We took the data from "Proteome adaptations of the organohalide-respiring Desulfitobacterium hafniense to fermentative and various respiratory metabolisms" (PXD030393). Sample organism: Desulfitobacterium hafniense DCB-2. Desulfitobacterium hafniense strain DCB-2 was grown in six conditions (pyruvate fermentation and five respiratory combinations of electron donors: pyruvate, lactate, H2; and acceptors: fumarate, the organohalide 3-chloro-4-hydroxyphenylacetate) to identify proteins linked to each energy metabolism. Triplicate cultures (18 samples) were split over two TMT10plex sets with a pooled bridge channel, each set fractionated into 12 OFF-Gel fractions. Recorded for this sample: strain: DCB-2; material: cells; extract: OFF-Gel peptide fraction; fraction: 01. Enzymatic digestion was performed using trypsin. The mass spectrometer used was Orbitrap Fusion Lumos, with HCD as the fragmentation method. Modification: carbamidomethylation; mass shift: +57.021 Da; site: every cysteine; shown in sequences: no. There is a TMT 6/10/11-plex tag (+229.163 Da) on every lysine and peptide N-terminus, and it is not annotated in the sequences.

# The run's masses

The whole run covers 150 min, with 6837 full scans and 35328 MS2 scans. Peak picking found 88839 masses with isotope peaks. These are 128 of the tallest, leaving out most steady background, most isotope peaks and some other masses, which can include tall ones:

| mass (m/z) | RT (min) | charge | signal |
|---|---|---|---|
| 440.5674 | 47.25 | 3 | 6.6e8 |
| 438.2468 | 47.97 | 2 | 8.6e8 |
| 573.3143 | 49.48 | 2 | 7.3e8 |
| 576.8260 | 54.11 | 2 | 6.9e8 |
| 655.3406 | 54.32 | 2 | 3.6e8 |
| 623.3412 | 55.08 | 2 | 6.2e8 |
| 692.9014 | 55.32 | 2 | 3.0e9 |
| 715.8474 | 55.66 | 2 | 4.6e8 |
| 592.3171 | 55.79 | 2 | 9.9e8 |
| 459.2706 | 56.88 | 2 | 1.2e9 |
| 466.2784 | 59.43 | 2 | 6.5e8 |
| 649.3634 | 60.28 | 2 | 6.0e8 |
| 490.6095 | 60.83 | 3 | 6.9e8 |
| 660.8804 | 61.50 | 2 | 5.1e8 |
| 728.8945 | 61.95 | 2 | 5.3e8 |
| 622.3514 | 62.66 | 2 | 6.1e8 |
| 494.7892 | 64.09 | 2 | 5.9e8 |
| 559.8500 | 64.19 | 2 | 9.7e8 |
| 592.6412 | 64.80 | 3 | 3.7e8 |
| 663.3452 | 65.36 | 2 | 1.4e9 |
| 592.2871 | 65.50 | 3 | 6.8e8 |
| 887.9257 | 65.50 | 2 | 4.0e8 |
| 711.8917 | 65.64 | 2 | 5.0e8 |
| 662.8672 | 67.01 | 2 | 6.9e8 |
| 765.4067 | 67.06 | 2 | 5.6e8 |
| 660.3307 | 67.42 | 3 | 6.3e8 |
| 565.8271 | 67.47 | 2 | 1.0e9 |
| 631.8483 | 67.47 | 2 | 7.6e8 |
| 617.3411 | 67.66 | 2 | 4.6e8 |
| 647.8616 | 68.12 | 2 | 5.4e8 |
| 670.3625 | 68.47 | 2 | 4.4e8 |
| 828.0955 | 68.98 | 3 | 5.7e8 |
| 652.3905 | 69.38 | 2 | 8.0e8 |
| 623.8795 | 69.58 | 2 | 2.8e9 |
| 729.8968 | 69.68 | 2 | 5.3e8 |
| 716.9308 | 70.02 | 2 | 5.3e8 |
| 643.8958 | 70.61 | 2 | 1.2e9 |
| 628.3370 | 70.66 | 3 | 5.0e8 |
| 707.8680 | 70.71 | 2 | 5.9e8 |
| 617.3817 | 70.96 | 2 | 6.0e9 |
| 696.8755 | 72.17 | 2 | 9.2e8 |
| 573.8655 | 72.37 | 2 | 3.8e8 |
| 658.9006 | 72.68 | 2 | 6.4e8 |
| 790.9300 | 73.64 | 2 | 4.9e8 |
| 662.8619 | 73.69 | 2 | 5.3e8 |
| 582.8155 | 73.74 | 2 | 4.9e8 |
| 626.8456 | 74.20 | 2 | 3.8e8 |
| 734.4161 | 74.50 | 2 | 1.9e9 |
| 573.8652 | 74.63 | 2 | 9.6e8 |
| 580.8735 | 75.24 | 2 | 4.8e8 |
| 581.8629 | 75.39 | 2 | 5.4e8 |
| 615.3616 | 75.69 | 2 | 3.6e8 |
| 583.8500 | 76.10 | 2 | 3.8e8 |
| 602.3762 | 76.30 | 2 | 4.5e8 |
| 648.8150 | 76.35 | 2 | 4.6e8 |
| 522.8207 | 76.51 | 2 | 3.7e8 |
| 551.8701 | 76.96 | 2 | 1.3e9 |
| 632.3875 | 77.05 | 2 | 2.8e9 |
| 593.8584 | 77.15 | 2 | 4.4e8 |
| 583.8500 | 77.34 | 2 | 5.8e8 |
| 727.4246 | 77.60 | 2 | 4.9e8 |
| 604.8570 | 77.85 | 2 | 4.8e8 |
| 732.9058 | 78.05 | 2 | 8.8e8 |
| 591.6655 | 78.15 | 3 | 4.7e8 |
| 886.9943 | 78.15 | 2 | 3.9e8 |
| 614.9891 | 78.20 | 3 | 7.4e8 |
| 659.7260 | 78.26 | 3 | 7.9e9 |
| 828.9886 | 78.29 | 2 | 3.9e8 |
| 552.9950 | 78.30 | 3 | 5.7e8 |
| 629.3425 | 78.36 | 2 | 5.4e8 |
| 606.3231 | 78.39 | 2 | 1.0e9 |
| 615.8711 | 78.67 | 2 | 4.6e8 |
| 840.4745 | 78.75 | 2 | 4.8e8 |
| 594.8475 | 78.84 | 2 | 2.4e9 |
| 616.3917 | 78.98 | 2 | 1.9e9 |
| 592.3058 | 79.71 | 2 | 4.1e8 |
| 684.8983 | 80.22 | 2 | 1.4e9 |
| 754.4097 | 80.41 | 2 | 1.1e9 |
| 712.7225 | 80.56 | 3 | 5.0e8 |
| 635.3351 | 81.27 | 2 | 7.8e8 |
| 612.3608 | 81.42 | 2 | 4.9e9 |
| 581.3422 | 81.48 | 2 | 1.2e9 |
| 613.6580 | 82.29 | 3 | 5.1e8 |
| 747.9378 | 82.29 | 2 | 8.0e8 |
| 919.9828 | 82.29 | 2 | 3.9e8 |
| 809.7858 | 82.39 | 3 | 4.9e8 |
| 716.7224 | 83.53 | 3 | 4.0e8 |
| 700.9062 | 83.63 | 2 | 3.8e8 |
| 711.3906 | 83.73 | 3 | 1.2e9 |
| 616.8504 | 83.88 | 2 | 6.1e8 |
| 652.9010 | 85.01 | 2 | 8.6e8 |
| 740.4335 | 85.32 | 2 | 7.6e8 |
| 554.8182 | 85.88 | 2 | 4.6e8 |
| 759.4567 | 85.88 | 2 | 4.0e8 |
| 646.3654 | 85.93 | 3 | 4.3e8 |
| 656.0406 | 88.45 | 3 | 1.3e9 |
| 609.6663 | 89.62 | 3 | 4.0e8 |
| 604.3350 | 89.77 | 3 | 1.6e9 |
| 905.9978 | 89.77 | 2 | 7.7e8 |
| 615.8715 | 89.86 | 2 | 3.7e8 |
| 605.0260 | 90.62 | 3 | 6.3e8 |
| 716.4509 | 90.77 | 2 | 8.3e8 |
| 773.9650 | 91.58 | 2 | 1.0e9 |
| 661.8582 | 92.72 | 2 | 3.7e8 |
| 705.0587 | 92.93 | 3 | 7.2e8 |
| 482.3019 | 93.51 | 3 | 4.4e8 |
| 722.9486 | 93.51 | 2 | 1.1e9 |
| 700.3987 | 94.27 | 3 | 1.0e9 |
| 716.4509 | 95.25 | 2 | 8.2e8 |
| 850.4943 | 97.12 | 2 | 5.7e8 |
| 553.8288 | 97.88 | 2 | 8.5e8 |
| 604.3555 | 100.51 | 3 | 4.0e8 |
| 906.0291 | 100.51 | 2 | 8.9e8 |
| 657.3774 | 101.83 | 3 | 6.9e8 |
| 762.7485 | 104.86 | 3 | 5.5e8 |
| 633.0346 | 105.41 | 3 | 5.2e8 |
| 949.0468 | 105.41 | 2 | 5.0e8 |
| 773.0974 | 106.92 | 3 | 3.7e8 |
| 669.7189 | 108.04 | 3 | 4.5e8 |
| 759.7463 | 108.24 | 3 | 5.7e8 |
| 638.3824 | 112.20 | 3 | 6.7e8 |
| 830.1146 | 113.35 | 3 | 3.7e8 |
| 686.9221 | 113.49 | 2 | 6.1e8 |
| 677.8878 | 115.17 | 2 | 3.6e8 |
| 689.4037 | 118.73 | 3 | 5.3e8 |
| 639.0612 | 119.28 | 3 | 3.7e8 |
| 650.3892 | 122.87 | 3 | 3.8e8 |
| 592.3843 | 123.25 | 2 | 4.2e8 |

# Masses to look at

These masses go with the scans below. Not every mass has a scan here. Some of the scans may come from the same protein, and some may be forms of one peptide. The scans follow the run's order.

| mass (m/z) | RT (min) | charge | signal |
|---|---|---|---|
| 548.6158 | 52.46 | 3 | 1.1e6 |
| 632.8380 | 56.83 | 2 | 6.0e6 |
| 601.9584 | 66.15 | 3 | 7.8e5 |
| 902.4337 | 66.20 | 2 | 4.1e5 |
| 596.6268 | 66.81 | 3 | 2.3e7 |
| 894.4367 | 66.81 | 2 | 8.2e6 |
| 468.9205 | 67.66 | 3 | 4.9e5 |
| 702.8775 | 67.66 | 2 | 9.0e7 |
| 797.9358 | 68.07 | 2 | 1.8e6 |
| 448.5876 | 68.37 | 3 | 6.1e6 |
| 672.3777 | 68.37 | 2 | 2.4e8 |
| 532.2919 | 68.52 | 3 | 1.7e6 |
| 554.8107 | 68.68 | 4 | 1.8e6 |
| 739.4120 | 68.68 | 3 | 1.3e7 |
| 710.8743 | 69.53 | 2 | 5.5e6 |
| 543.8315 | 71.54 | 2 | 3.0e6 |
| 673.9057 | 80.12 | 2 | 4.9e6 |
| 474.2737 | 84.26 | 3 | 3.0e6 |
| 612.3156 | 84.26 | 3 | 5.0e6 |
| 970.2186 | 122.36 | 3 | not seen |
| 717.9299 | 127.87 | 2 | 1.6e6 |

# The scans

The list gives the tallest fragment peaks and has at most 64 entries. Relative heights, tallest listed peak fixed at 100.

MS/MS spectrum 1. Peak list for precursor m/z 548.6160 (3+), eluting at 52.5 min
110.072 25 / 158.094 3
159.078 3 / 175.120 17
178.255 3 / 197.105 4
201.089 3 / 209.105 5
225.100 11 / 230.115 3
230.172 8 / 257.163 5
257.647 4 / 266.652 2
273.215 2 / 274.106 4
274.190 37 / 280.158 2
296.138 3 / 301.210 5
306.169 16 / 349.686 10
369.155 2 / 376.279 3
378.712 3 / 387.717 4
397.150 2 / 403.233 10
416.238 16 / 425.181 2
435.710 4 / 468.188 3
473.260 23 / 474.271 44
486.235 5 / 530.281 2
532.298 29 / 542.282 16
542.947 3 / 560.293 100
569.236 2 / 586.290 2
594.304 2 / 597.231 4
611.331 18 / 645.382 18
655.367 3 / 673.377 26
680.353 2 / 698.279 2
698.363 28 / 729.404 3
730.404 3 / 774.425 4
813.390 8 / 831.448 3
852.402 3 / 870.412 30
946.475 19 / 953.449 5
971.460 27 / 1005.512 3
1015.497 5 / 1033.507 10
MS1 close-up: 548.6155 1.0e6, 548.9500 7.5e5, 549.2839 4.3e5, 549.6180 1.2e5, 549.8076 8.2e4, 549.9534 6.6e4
Peaks accounted for: 175.120 y1 +R | 274.190 y2 +V | 403.233 y3 +E | 474.271 y4 +A | 611.331 y5 +H | 306.169 y5++ | 698.363 y6 +S | 349.686 y6++ | 813.390 y7 +D | 870.412 y8 +G | 435.710 y8++ | 971.460 y9 +T | 486.235 y9++ | 586.290 y11++ +SI | 301.210 b1 +A | 416.238 b2 +D | 473.260 b3 +G | 560.293 b4 +S | 673.377 b5 +I | 774.425 b6 +T | 831.448 b7 +G | 946.475 b8 +D | 1033.507 b9 +S | 158.094 y1-NH3 | 257.163 y2-NH3 | 594.304 y5-NH3 | 680.353 y6-H2O | 852.402 y8-H2O | 953.449 y9-H2O | 542.282 b4-H2O | 655.367 b5-H2O | 1015.497 b9-H2O | 273.215 a1 | 532.298 a4 | 645.382 a5 | 1005.512 a9 | 159.078 int(TG) | 197.105 int(SH-CO) | 201.089 int(AE) | 209.105 int(HA) | 225.100 int(SH) | 274.106 int(TGD) | 296.138 int(SHA) | 397.150 int(GDSH) | 425.181 int(SHAE) | 110.072 imm(H) | 230.172 tag ion
Candidate: ADGSITGDSHAEVR
Match probability: 0.99
Alternatives: none in contention

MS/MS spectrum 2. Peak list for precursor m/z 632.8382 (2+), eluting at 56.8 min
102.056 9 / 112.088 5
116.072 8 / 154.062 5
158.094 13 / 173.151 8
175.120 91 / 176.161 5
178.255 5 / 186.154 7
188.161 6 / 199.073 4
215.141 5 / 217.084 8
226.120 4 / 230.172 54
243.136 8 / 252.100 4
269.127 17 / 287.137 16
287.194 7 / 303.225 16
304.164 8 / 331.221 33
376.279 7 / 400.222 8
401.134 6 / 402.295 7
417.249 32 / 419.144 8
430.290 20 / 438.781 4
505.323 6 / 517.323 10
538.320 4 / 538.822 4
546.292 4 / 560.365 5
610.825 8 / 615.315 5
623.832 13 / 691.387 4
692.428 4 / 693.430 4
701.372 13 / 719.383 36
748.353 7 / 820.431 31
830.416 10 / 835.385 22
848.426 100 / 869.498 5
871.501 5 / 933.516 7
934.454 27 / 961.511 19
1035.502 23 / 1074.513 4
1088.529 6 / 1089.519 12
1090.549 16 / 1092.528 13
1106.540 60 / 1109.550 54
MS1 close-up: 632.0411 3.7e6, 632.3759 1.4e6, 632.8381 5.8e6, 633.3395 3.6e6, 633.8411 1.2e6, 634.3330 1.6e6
Peaks accounted for: 175.120 y1 +R | 304.164 y2 +E | 417.249 y3 +I | 546.292 y4 +E | 748.353 y6 +DS | 835.385 y7 +S | 934.454 y8 +V | 331.221 b1 +T | 430.290 b2 +V | 517.323 b3 +S | 719.383 b5 +DS | 848.426 b6 +E | 961.511 b7 +I | 1090.549 b8 +E | 158.094 y1-NH3 | 287.137 y2-NH3 | 400.222 y3-NH3 | 615.315 y5-H2O | 701.372 b5-H2O | 830.416 b6-H2O | 303.225 a1 | 402.295 a2 | 691.387 a5 | 820.431 a6 | 933.516 a7 | 623.832 p-H2O++ | 199.073 int(SE-H2O) | 215.141 int(EI-CO) | 217.084 int(SE) | 243.136 int(EI) | 419.144 int(SDSE) | 102.056 imm(E) | 112.088 imm(R-NH3) | 230.172 tag ion
Candidate: TVSDSEIER
Match probability: 0.99
Alternatives: none in contention

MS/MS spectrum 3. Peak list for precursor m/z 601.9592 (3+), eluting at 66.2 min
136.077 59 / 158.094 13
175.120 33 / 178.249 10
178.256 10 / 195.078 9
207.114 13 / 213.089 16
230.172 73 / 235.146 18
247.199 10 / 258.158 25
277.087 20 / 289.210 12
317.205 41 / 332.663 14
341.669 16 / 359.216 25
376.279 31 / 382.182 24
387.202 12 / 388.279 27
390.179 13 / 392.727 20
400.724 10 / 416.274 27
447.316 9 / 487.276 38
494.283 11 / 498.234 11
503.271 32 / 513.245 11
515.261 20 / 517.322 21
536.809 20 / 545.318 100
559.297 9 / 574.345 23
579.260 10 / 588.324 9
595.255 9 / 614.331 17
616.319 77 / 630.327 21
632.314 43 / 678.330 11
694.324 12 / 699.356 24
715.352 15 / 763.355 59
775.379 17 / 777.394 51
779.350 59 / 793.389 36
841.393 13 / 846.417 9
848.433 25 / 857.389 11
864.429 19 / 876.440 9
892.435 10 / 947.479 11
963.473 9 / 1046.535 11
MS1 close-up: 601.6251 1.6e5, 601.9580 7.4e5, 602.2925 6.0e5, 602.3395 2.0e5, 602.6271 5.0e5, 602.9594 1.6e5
Peaks accounted for: 175.120 y1 +R | 579.260 y4 +QEM[Oxidation] | 678.330 y5 +V | 841.393 y6 +Y | 359.216 b1 +E | 487.276 b2 +Q | 616.319 b3 +E | 779.350 b4 +M[Dioxidation] | 892.435 b5 +I | 963.473 b6 +A | 158.094 y1-NH3 | 258.158 y2-CH4SO | 387.202 y3-CH4SO | 515.261 y4-CH4SO | 614.331 y5-CH4SO | 777.394 y6-CH4SO | 848.433 y7-CH4SO | 588.324 a3 | 136.077 imm(Y) | 230.172 tag ion
Candidate: EQEM[Dioxidation]IAYVQEM[Oxidation]R
Match probability: 0.90
Alternatives: none in contention

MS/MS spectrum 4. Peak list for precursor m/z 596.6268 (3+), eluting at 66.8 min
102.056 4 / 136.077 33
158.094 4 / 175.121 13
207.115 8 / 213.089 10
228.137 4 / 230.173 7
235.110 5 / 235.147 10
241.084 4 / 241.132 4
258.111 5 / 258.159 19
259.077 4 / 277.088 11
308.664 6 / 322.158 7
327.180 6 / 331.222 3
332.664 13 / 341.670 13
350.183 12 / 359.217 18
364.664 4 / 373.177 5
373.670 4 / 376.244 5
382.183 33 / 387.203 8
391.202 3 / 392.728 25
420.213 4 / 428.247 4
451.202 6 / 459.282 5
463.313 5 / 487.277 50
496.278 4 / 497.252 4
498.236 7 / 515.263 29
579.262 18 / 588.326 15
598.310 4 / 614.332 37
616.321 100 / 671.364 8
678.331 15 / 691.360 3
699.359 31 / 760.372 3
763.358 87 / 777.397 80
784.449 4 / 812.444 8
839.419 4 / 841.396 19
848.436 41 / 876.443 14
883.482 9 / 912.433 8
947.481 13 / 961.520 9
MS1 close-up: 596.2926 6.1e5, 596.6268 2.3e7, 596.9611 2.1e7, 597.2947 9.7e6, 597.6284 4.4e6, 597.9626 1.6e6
Compared with scan 3, the neutral mass is about 16.00 Da lighter. The peaks in common include that scan's b1, b2, b3, y1, y4, y5 and y6. Moved by the same mass: scan 3's b4 to 763.358, b5 to 876.443, b6 to 947.481.
Peaks accounted for: 175.121 y1 +R | 322.158 y2 +M[Oxidation] | 451.202 y3 +E | 579.262 y4 +Q | 678.331 y5 +V | 841.396 y6 +Y | 912.433 y7 +A | 359.217 b1 +E | 487.277 b2 +Q | 616.321 b3 +E | 763.358 b4 +M[Oxidation] | 876.443 b5 +I | 947.481 b6 +A | 158.094 y1-NH3 | 258.159 y2-CH4SO | 387.203 y3-CH4SO | 515.263 y4-CH4SO | 614.332 y5-CH4SO | 777.397 y6-CH4SO | 848.436 y7-CH4SO | 961.520 y8-CH4SO | 598.310 b3-H2O | 699.359 b4-CH4SO | 812.444 b5-CH4SO | 883.482 b6-CH4SO | 331.222 a1 | 459.282 a2 | 588.326 a3 | 207.115 int(AY-CO) | 228.137 int(VQ) | 235.110 int(AY) | 258.111 int(QE) | 259.077 int(EM[Oxidation]-H2O) | 277.088 int(EM[Oxidation]) | 391.202 int(YVQ) | 102.056 imm(E) | 136.077 imm(Y) | 230.173 tag ion
Candidate: EQEM[Oxidation]IAYVQEM[Oxidation]R
Match probability: 0.99
Alternatives: none in contention

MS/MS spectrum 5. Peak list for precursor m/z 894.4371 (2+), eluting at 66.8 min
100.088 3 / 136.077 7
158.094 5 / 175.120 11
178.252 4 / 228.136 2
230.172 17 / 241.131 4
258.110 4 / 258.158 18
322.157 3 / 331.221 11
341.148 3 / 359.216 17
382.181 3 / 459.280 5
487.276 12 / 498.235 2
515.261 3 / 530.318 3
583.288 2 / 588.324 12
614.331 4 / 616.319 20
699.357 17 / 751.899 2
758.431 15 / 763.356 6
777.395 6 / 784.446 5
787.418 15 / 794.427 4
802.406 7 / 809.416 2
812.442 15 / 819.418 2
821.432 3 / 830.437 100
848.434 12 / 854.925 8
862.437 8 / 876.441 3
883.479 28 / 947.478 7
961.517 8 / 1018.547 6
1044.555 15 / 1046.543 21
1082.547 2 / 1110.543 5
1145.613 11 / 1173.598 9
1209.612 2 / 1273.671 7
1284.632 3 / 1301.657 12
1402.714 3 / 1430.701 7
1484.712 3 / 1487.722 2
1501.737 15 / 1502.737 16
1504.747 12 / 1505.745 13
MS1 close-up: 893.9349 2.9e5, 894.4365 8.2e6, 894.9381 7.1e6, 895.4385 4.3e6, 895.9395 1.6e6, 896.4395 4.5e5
Same neutral mass as scan 4, in a different charge state and at about the same time. Shared peaks include scan 4's b1, b2, b3, b4, b5, b6, y1 and y2.
Peaks accounted for: 175.120 y1 +R | 322.157 y2 +M[Oxidation] | 359.216 b1 +E | 487.276 b2 +Q | 616.319 b3 +E | 763.356 b4 +M[Oxidation] | 876.441 b5 +I | 947.478 b6 +A | 1110.543 b7 +Y | 1209.612 b8 +V | 158.094 y1-NH3 | 258.158 y2-CH4SO | 515.261 y4-CH4SO | 614.331 y5-CH4SO | 777.395 y6-CH4SO | 848.434 y7-CH4SO | 961.517 y8-CH4SO | 699.357 b4-CH4SO | 812.442 b5-CH4SO | 883.479 b6-CH4SO | 1046.543 b7-CH4SO | 1145.613 b8-CH4SO | 1273.671 b9-CH4SO | 1402.714 b10-CH4SO | 331.221 a1 | 459.280 a2 | 588.324 a3 | 1082.547 a7 | 862.437 p-CH4SO++ | 136.077 imm(Y) | 230.172 tag ion
Candidate: EQEM[Oxidation]IAYVQEM[Oxidation]R
Match probability: 0.99
Alternatives: none in contention

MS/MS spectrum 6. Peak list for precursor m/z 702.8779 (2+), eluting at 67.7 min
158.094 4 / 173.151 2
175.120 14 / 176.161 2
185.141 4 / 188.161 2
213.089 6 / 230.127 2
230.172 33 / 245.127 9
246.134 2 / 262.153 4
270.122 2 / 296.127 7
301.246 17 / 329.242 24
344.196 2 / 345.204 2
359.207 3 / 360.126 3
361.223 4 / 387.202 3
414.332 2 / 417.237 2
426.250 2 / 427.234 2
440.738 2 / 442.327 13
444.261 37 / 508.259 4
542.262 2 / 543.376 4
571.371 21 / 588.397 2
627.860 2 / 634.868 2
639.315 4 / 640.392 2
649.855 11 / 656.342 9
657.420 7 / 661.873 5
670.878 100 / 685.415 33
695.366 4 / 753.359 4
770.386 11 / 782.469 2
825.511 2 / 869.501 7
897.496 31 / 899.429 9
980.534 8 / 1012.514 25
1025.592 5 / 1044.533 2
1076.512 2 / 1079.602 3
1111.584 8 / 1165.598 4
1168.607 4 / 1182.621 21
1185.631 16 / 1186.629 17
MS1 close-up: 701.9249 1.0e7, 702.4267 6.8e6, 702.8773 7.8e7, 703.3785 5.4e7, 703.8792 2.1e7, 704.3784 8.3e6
Peaks accounted for: 175.120 y1 +R | 262.153 y2 +S | 361.223 y3 +V | 508.259 y4 +M[Oxidation] | 1076.512 y9 | 329.242 b1 +V | 442.327 b2 +L | 571.371 b3 +E | 685.415 b4 +N | 782.469 b5 +P | 897.496 b6 +D | 1044.533 b7 +M[Oxidation] | 158.094 y1-NH3 | 245.127 y2-NH3 | 344.196 y3-NH3 | 444.261 y4-CH4SO | 656.342 y6-CH4SO | 770.386 y7-CH4SO | 899.429 y8-CH4SO | 1012.514 y9-CH4SO | 980.534 b7-CH4SO | 1079.602 b8-CH4SO | 301.246 a1 | 414.332 a2 | 543.376 a3 | 657.420 a4 | 869.501 a6 | 670.878 p-CH4SO++ | 360.126 int(PDM[Oxidation]) | 230.172 tag ion
Candidate: VLENPDM[Oxidation]VSR
Match probability: 0.99
Alternatives: none in contention

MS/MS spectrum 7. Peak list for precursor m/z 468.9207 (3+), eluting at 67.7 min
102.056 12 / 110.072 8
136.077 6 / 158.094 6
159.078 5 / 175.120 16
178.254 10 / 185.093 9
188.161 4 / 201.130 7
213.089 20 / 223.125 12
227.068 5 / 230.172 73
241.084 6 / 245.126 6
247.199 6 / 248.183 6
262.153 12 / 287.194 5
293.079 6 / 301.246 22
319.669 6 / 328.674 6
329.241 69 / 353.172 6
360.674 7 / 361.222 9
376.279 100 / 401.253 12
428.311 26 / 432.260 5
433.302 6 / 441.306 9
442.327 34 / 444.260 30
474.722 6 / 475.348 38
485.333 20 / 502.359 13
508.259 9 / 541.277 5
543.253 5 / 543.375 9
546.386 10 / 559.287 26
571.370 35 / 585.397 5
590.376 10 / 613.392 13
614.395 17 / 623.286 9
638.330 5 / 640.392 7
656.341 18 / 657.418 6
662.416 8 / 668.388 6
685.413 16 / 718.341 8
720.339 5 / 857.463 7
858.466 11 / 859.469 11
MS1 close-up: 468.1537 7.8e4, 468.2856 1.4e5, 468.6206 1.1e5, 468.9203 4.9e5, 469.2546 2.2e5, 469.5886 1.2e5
The same neutral mass as scan 6, in a different charge state and at about the same time. The peaks in common include scan 6's b1, b2, b3, b4, y1, y2, y3 and y4.
Peaks accounted for: 175.120 y1 +R | 262.153 y2 +S | 361.222 y3 +V | 508.259 y4 +M[Oxidation] | 623.286 y5 +D | 720.339 y6 +P | 360.674 y6++ | 329.241 b1 +V | 442.327 b2 +L | 571.370 b3 +E | 685.413 b4 +N | 158.094 y1-NH3 | 245.126 y2-NH3 | 444.260 y4-CH4SO | 559.287 y5-CH4SO | 656.341 y6-CH4SO | 328.674 y6-CH4SO++ | 668.388 b4-NH3 | 301.246 a1 | 543.375 a3 | 657.418 a4 | 102.056 imm(E) | 230.172 tag ion
Candidate: VLENPDM[Oxidation]VSR
Match probability: 0.99
Alternatives: none in contention

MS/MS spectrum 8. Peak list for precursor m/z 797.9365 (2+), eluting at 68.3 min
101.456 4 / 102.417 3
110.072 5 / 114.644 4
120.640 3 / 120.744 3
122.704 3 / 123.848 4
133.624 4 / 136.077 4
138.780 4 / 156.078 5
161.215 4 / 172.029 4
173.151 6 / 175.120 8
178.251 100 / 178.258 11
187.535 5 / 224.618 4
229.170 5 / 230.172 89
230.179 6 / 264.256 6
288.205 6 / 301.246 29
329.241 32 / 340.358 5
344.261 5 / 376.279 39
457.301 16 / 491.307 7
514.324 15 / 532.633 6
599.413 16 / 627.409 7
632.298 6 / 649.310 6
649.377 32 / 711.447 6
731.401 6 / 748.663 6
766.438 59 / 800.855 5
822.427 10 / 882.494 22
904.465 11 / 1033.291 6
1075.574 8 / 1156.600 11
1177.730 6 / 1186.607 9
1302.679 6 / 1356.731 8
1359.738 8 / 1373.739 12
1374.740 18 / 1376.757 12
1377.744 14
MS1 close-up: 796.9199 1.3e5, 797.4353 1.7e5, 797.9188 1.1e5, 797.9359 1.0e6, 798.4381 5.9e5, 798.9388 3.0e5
Peaks accounted for: 376.279 y1 +K | 491.307 y2 +D | 649.377 y4 +GT | 329.241 b1 +V | 457.301 b2 +Q | 514.324 b3 +G | 627.409 b4 +L | 904.465 y7-CH4SO | 882.494 b7-CH4SO | 301.246 a1 | 599.413 a4 | 230.172 tag ion
Candidate: VQGLM[Oxidation]GDGTDK
Match probability: 0.99
Alternatives: none in contention

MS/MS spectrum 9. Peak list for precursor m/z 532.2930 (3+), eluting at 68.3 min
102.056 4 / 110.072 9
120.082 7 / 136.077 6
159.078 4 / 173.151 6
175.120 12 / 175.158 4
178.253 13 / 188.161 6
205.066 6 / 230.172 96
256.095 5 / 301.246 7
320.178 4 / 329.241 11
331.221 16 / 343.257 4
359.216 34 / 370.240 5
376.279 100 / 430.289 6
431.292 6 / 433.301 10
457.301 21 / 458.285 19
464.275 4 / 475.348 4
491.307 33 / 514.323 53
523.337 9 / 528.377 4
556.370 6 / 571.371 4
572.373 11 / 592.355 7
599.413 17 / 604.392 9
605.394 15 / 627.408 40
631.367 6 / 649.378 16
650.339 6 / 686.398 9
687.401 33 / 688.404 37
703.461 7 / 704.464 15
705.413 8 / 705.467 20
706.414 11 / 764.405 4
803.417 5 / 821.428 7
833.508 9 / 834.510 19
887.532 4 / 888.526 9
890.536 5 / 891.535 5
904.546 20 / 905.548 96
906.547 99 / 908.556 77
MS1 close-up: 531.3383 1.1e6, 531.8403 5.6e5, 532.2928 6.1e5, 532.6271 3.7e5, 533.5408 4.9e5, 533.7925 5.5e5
Same neutral mass as scan 8, at another charge and at about the same time. Shared peaks include that scan's b1, b2, b3, b4, y1, y2 and y4.
Peaks accounted for: 376.279 y1 +K | 491.307 y2 +D | 592.355 y3 +T | 649.378 y4 +G | 764.405 y5 +D | 821.428 y6 +G | 329.241 b1 +V | 457.301 b2 +Q | 514.323 b3 +G | 627.408 b4 +L | 631.367 y4-H2O | 803.417 y6-H2O | 301.246 a1 | 599.413 a4 | 230.172 tag ion
Candidate: VQGLM[Oxidation]GDGTDK
Match probability: 0.99
Alternatives: none in contention

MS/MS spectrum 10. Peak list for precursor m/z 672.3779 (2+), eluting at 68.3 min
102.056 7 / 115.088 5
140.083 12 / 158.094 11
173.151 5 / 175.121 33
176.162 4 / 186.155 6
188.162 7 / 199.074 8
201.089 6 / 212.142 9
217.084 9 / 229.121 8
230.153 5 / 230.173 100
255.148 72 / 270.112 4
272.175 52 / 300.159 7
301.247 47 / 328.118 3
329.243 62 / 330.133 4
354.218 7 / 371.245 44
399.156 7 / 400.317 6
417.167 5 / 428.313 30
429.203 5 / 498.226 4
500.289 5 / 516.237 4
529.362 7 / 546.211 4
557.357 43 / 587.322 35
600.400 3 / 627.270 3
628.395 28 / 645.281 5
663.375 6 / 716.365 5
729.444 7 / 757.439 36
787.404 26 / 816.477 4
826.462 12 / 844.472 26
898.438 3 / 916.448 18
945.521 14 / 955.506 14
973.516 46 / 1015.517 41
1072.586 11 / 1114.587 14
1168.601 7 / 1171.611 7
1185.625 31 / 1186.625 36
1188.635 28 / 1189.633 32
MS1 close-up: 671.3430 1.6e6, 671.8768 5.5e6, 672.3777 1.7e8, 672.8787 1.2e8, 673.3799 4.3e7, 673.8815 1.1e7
Peaks accounted for: 175.121 y1 +R | 272.175 y2 +P | 371.245 y3 +V | 500.289 y4 +E | 587.322 y5 +S | 716.365 y6 +E | 787.404 y7 +A | 916.448 y8 +E | 1015.517 y9 +V | 329.243 b1 +V | 428.313 b2 +V | 557.357 b3 +E | 628.395 b4 +A | 757.439 b5 +E | 844.472 b6 +S | 973.516 b7 +E | 1072.586 b8 +V | 158.094 y1-NH3 | 255.148 y2-NH3 | 354.218 y3-NH3 | 898.438 y8-H2O | 826.462 b6-H2O | 955.506 b7-H2O | 301.247 a1 | 400.317 a2 | 529.362 a3 | 600.400 a4 | 729.444 a5 | 816.477 a6 | 945.521 a7 | 663.375 p-H2O++ | 199.074 int(ES-H2O) | 201.089 int(EA) | 217.084 int(ES) | 229.121 int(VE) | 300.159 int(VEA) | 330.133 int(EAE) | 417.167 int(EAES) | 429.203 int(VEAE) | 102.056 imm(E) | 230.173 tag ion
Candidate: VVEAESEVPR
Match probability: 0.99
Alternatives: none in contention

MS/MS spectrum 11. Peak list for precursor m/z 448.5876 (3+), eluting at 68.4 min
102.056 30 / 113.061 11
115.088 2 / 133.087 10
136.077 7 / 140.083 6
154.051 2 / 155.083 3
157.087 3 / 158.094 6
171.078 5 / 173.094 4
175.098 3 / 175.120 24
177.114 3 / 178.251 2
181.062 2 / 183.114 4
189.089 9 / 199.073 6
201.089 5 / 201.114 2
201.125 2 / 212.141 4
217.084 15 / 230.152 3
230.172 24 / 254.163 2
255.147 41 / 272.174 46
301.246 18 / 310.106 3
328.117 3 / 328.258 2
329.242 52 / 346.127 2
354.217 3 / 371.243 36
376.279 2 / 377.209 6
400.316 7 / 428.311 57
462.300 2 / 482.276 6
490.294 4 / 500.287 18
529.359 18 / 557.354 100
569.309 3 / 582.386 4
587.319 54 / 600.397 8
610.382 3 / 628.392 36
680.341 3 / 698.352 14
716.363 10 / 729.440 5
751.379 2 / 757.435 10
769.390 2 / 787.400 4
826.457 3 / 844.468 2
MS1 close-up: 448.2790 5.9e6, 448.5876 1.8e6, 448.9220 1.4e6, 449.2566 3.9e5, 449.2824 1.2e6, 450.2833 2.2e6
The same neutral mass as scan 10, in a different charge state and at about the same time. Recurring here: scan 10's b6, y1, y2, y3, y4, y5, y6 and y7.
Peaks accounted for: 175.120 y1 +R | 272.174 y2 +P | 371.243 y3 +V | 500.287 y4 +E | 587.319 y5 +S | 716.363 y6 +E | 787.400 y7 +A | 329.242 b1 +V | 428.311 b2 +V | 557.354 b3 +E | 628.392 b4 +A | 757.435 b5 +E | 844.468 b6 +S | 158.094 y1-NH3 | 254.163 y2-H2O | 255.147 y2-NH3 | 354.217 y3-NH3 | 482.276 y4-H2O | 569.309 y5-H2O | 698.352 y6-H2O | 769.390 y7-H2O | 610.382 b4-H2O | 826.457 b6-H2O | 301.246 a1 | 400.316 a2 | 529.359 a3 | 600.397 a4 | 729.440 a5 | 173.094 int(EA-CO) | 189.089 int(ES-CO) | 199.073 int(ES-H2O) | 201.089 int(EA) | 217.084 int(ES) | 328.117 int(ESE-H2O) | 346.127 int(ESE) | 102.056 imm(E) | 230.172 tag ion
Candidate: VVEAESEVPR
Match probability: 0.99
Alternatives: none in contention

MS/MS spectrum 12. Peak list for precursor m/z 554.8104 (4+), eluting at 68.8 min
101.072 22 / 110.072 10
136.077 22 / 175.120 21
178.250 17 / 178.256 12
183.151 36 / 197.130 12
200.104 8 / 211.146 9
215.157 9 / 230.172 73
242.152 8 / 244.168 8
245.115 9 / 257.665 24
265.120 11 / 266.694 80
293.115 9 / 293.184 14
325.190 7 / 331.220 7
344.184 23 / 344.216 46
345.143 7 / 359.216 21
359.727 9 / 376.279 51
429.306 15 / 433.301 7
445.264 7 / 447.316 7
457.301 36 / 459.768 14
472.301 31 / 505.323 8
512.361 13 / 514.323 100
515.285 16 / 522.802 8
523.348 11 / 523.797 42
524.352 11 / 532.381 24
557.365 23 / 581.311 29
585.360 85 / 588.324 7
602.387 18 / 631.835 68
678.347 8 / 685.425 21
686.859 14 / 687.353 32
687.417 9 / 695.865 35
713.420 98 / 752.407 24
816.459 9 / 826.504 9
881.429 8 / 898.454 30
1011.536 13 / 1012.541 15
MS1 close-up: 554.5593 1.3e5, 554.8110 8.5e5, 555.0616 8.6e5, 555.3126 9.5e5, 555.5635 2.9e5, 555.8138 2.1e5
Peaks accounted for: 175.120 y1 +R | 532.381 y2 +K | 266.694 y2++ | 359.727 y4++ +AD | 459.768 y6++ +AE | 523.797 y7++ +Q | 581.311 y8++ +D | 631.835 y9++ +T | 695.865 y10++ +Q | 752.407 y11++ +L | 344.216 b1 +N | 457.301 b2 +I | 514.323 b3 +G | 585.360 b4 +A | 713.420 b5 +Q | 826.504 b6 +L | 515.285 y7-NH3++ | 686.859 y10-H2O++ | 687.353 y10-NH3++ | 429.306 a2 | 557.365 a4 | 685.425 a5 | 200.104 int(AQ) | 242.152 int(QL) | 345.143 int(QTD) | 101.072 imm(Q) | 230.172 tag ion
Candidate: NIGAQLQTDQAEADKR
Match probability: 0.99
Alternatives: none in contention

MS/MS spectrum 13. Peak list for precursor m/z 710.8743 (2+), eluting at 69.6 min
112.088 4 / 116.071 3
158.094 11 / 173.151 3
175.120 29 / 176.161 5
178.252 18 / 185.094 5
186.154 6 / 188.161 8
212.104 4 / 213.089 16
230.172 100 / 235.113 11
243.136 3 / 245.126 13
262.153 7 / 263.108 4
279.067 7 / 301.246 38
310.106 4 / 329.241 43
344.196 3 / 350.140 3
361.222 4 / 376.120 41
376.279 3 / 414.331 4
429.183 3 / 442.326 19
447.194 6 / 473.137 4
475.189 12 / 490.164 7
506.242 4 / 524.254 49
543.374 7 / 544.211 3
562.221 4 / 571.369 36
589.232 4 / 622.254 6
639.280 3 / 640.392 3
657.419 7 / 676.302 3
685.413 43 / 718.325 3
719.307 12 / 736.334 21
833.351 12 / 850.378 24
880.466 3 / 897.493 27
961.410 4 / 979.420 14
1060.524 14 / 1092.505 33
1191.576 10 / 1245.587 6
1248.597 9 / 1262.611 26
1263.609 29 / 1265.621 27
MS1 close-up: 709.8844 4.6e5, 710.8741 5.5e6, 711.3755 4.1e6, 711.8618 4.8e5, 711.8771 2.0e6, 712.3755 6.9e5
Relative to scan 6, this peptide measures about 15.99 Da heavier. The peaks in common include that scan's b1, b2, b3, b4, b6, y1, y2 and y3. Moved by the same mass: that scan's b7 to 1060.524, y4 to 524.254, y9 to 1092.505.
Peaks accounted for: 175.120 y1 +R | 262.153 y2 +S | 361.222 y3 +V | 524.254 y4 +M[Dioxidation] | 639.280 y5 +D | 736.334 y6 +P | 850.378 y7 +N | 979.420 y8 +E | 1092.505 y9 +L | 329.241 b1 +V | 442.326 b2 +L | 571.369 b3 +E | 685.413 b4 +N | 897.493 b6 +PD | 1060.524 b7 +M[Dioxidation] | 158.094 y1-NH3 | 245.126 y2-NH3 | 344.196 y3-NH3 | 506.242 y4-H2O | 622.254 y5-NH3 | 718.325 y6-H2O | 719.307 y6-NH3 | 833.351 y7-NH3 | 961.410 y8-H2O | 880.466 b6-NH3 | 301.246 a1 | 414.331 a2 | 543.374 a3 | 657.419 a4 | 185.094 int(PD-CO) | 212.104 int(NP) | 213.089 int(PD) | 235.113 int(M[Dioxidation]V-CO) | 243.136 int(LE) | 263.108 int(M[Dioxidation]V) | 279.067 int(DM[Dioxidation]) | 350.140 int(M[Dioxidation]VS) | 376.120 int(PDM[Dioxidation]) | 475.189 int(PDM[Dioxidation]V) | 490.164 int(NPDM[Dioxidation]) | 562.221 int(PDM[Dioxidation]VS) | 112.088 imm(R-NH3) | 230.172 tag ion
Candidate: VLENPDM[Dioxidation]VSR
Match probability: 0.90
Alternatives: none in contention

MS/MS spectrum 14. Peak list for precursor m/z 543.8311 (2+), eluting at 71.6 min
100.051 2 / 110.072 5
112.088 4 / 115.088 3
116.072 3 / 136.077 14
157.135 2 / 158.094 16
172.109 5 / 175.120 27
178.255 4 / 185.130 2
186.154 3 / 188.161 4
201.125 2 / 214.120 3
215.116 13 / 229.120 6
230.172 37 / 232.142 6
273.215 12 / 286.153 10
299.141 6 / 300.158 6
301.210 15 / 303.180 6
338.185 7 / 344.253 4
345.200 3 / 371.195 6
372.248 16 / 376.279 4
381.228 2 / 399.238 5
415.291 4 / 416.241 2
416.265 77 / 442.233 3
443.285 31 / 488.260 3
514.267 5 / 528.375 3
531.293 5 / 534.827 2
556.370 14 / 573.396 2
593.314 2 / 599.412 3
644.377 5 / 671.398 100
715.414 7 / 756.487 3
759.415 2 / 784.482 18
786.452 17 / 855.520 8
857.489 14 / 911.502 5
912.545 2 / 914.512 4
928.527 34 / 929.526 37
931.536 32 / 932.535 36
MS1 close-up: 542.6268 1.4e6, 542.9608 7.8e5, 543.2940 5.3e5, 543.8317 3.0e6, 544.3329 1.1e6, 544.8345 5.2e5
Peaks accounted for: 175.120 y1 +R | 232.142 y2 +G | 303.180 y3 +A | 416.265 y4 +L | 531.293 y5 +D | 644.377 y6 +I | 715.414 y7 +A | 786.452 y8 +A | 301.210 b1 +A | 372.248 b2 +A | 443.285 b3 +A | 556.370 b4 +I | 671.398 b5 +D | 784.482 b6 +L | 855.520 b7 +A | 912.545 b8 +G | 158.094 y1-NH3 | 215.116 y2-NH3 | 286.153 y3-NH3 | 399.238 y4-NH3 | 514.267 y5-NH3 | 273.215 a1 | 344.253 a2 | 415.291 a3 | 528.375 a4 | 756.487 a6 | 534.827 p-H2O++ | 157.135 int(AI-CO) | 185.130 int(AI) | 201.125 int(ID-CO) | 229.120 int(ID) | 300.158 int(AID) | 371.195 int(AAID) | 112.088 imm(R-NH3) | 230.172 tag ion
Candidate: AAAIDLAGR
Match probability: 0.99
Alternatives: none in contention

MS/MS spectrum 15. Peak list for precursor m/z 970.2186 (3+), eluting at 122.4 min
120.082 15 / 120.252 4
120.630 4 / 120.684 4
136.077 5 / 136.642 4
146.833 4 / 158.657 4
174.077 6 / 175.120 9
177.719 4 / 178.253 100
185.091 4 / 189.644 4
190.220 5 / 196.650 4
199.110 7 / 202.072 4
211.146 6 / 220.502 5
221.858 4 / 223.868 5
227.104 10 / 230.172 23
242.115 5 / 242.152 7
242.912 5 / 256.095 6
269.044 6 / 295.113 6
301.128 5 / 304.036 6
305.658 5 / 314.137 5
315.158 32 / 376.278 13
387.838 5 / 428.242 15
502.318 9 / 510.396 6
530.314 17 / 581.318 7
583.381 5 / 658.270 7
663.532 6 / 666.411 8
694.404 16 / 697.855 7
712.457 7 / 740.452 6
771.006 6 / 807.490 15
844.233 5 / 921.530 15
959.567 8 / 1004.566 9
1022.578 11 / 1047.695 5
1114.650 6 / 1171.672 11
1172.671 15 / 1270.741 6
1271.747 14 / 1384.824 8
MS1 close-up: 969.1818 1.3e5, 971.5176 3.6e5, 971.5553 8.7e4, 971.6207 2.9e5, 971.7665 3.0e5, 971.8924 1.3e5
Peaks accounted for: none
Candidate: none found

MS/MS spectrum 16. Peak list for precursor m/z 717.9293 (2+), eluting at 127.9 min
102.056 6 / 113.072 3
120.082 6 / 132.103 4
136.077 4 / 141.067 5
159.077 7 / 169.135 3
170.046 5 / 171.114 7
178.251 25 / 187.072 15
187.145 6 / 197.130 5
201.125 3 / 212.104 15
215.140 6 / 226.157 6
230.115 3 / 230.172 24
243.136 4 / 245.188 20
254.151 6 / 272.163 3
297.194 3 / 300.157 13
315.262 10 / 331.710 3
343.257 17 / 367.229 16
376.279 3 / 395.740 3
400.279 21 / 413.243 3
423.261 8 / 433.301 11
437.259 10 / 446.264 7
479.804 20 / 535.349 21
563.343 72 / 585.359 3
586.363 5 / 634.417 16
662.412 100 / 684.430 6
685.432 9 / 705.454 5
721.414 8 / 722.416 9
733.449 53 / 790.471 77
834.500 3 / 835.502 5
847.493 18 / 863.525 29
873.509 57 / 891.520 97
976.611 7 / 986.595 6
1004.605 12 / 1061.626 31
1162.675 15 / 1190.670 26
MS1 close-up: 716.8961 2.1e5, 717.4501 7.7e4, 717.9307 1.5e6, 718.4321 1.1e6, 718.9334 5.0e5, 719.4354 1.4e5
Peaks accounted for: 132.103 y1 +L | 245.188 y2 +L | 343.257 b1 +I | 400.279 b2 +G | 563.343 b3 +Y | 662.412 b4 +V | 733.449 b5 +A | 790.471 b6 +G | 891.520 b7 +T | 1004.605 b8 +I | 1061.626 b9 +G | 1190.670 b10 +E | 413.243 y4-H2O | 873.509 b7-H2O | 986.595 b8-H2O | 315.262 a1 | 535.349 a3 | 634.417 a4 | 705.454 a5 | 863.525 a7 | 976.611 a8 | 1162.675 a10 | 141.067 int(GT-H2O) | 159.077 int(GT) | 171.114 int(VA) | 187.072 int(GE) | 187.145 int(TI-CO) | 197.130 int(TI-H2O) | 212.104 int(AGT-H2O) | 215.140 int(TI) | 230.115 int(AGT) | 243.136 int(EL) | 254.151 int(GTI-H2O) | 272.163 int(GTI) | 300.157 int(IGE) | 102.056 imm(E) | 136.077 imm(Y) | 230.172 tag ion
Candidate: IGYVAGTIGELL
Match probability: 0.99
Alternatives: none in contention

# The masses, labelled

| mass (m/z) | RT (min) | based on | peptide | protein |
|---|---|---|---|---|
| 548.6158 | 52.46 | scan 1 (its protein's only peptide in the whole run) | ADGSITGDSHAEVR | Methylated-DNA/protein-cysteine methyltransferase (B8FXT2) (rests on one peptide) |
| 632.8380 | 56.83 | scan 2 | TVSDSEIER | DNA 3'-5' helicase (B8FV60) |
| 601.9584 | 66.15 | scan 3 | EQEM[Dioxidation]IAYVQEM[Oxidation]R | floA |
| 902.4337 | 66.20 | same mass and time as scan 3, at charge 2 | EQEM[Dioxidation]IAYVQEM[Oxidation]R | floA |
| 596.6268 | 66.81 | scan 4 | EQEM[Oxidation]IAYVQEM[Oxidation]R | floA |
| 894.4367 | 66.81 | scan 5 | EQEM[Oxidation]IAYVQEM[Oxidation]R | floA |
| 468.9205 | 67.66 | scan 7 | VLENPDM[Oxidation]VSR | floA |
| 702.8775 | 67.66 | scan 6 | VLENPDM[Oxidation]VSR | floA |
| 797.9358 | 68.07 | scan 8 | VQGLM[Oxidation]GDGTDK | DNA 3'-5' helicase (B8FV60) |
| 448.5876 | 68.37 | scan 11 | VVEAESEVPR | floA |
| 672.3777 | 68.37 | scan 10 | VVEAESEVPR | floA |
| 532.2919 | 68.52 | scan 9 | VQGLM[Oxidation]GDGTDK | DNA 3'-5' helicase (B8FV60) |
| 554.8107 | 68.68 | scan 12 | NIGAQLQTDQAEADKR | floA |
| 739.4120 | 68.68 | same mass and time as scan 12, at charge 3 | NIGAQLQTDQAEADKR | floA |
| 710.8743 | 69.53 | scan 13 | VLENPDM[Dioxidation]VSR | floA |
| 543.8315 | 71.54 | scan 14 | AAAIDLAGR | floA |
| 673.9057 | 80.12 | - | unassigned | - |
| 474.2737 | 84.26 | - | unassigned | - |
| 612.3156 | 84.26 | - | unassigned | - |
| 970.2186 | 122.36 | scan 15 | unassigned | - |
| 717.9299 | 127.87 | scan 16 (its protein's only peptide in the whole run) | IGYVAGTIGELL | DegV family protein (B8FXC1) (rests on one peptide) |

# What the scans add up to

- Scans 2, 8 and 9: 2 peptides of DNA 3'-5' helicase (Dhaf_0641, B8FV60). These scans cover residues 138-146 and 346-356 of its 602 residues.
- Scans 3, 4, 5, 6, 7, 10, 11, 12, 13 and 14: 5 peptides of Flotillin-like protein FloA (floA, B8FYJ9). These scans cover residues 112-120, 195-204, 232-247, 264-275 and 278-287 of its 333 residues.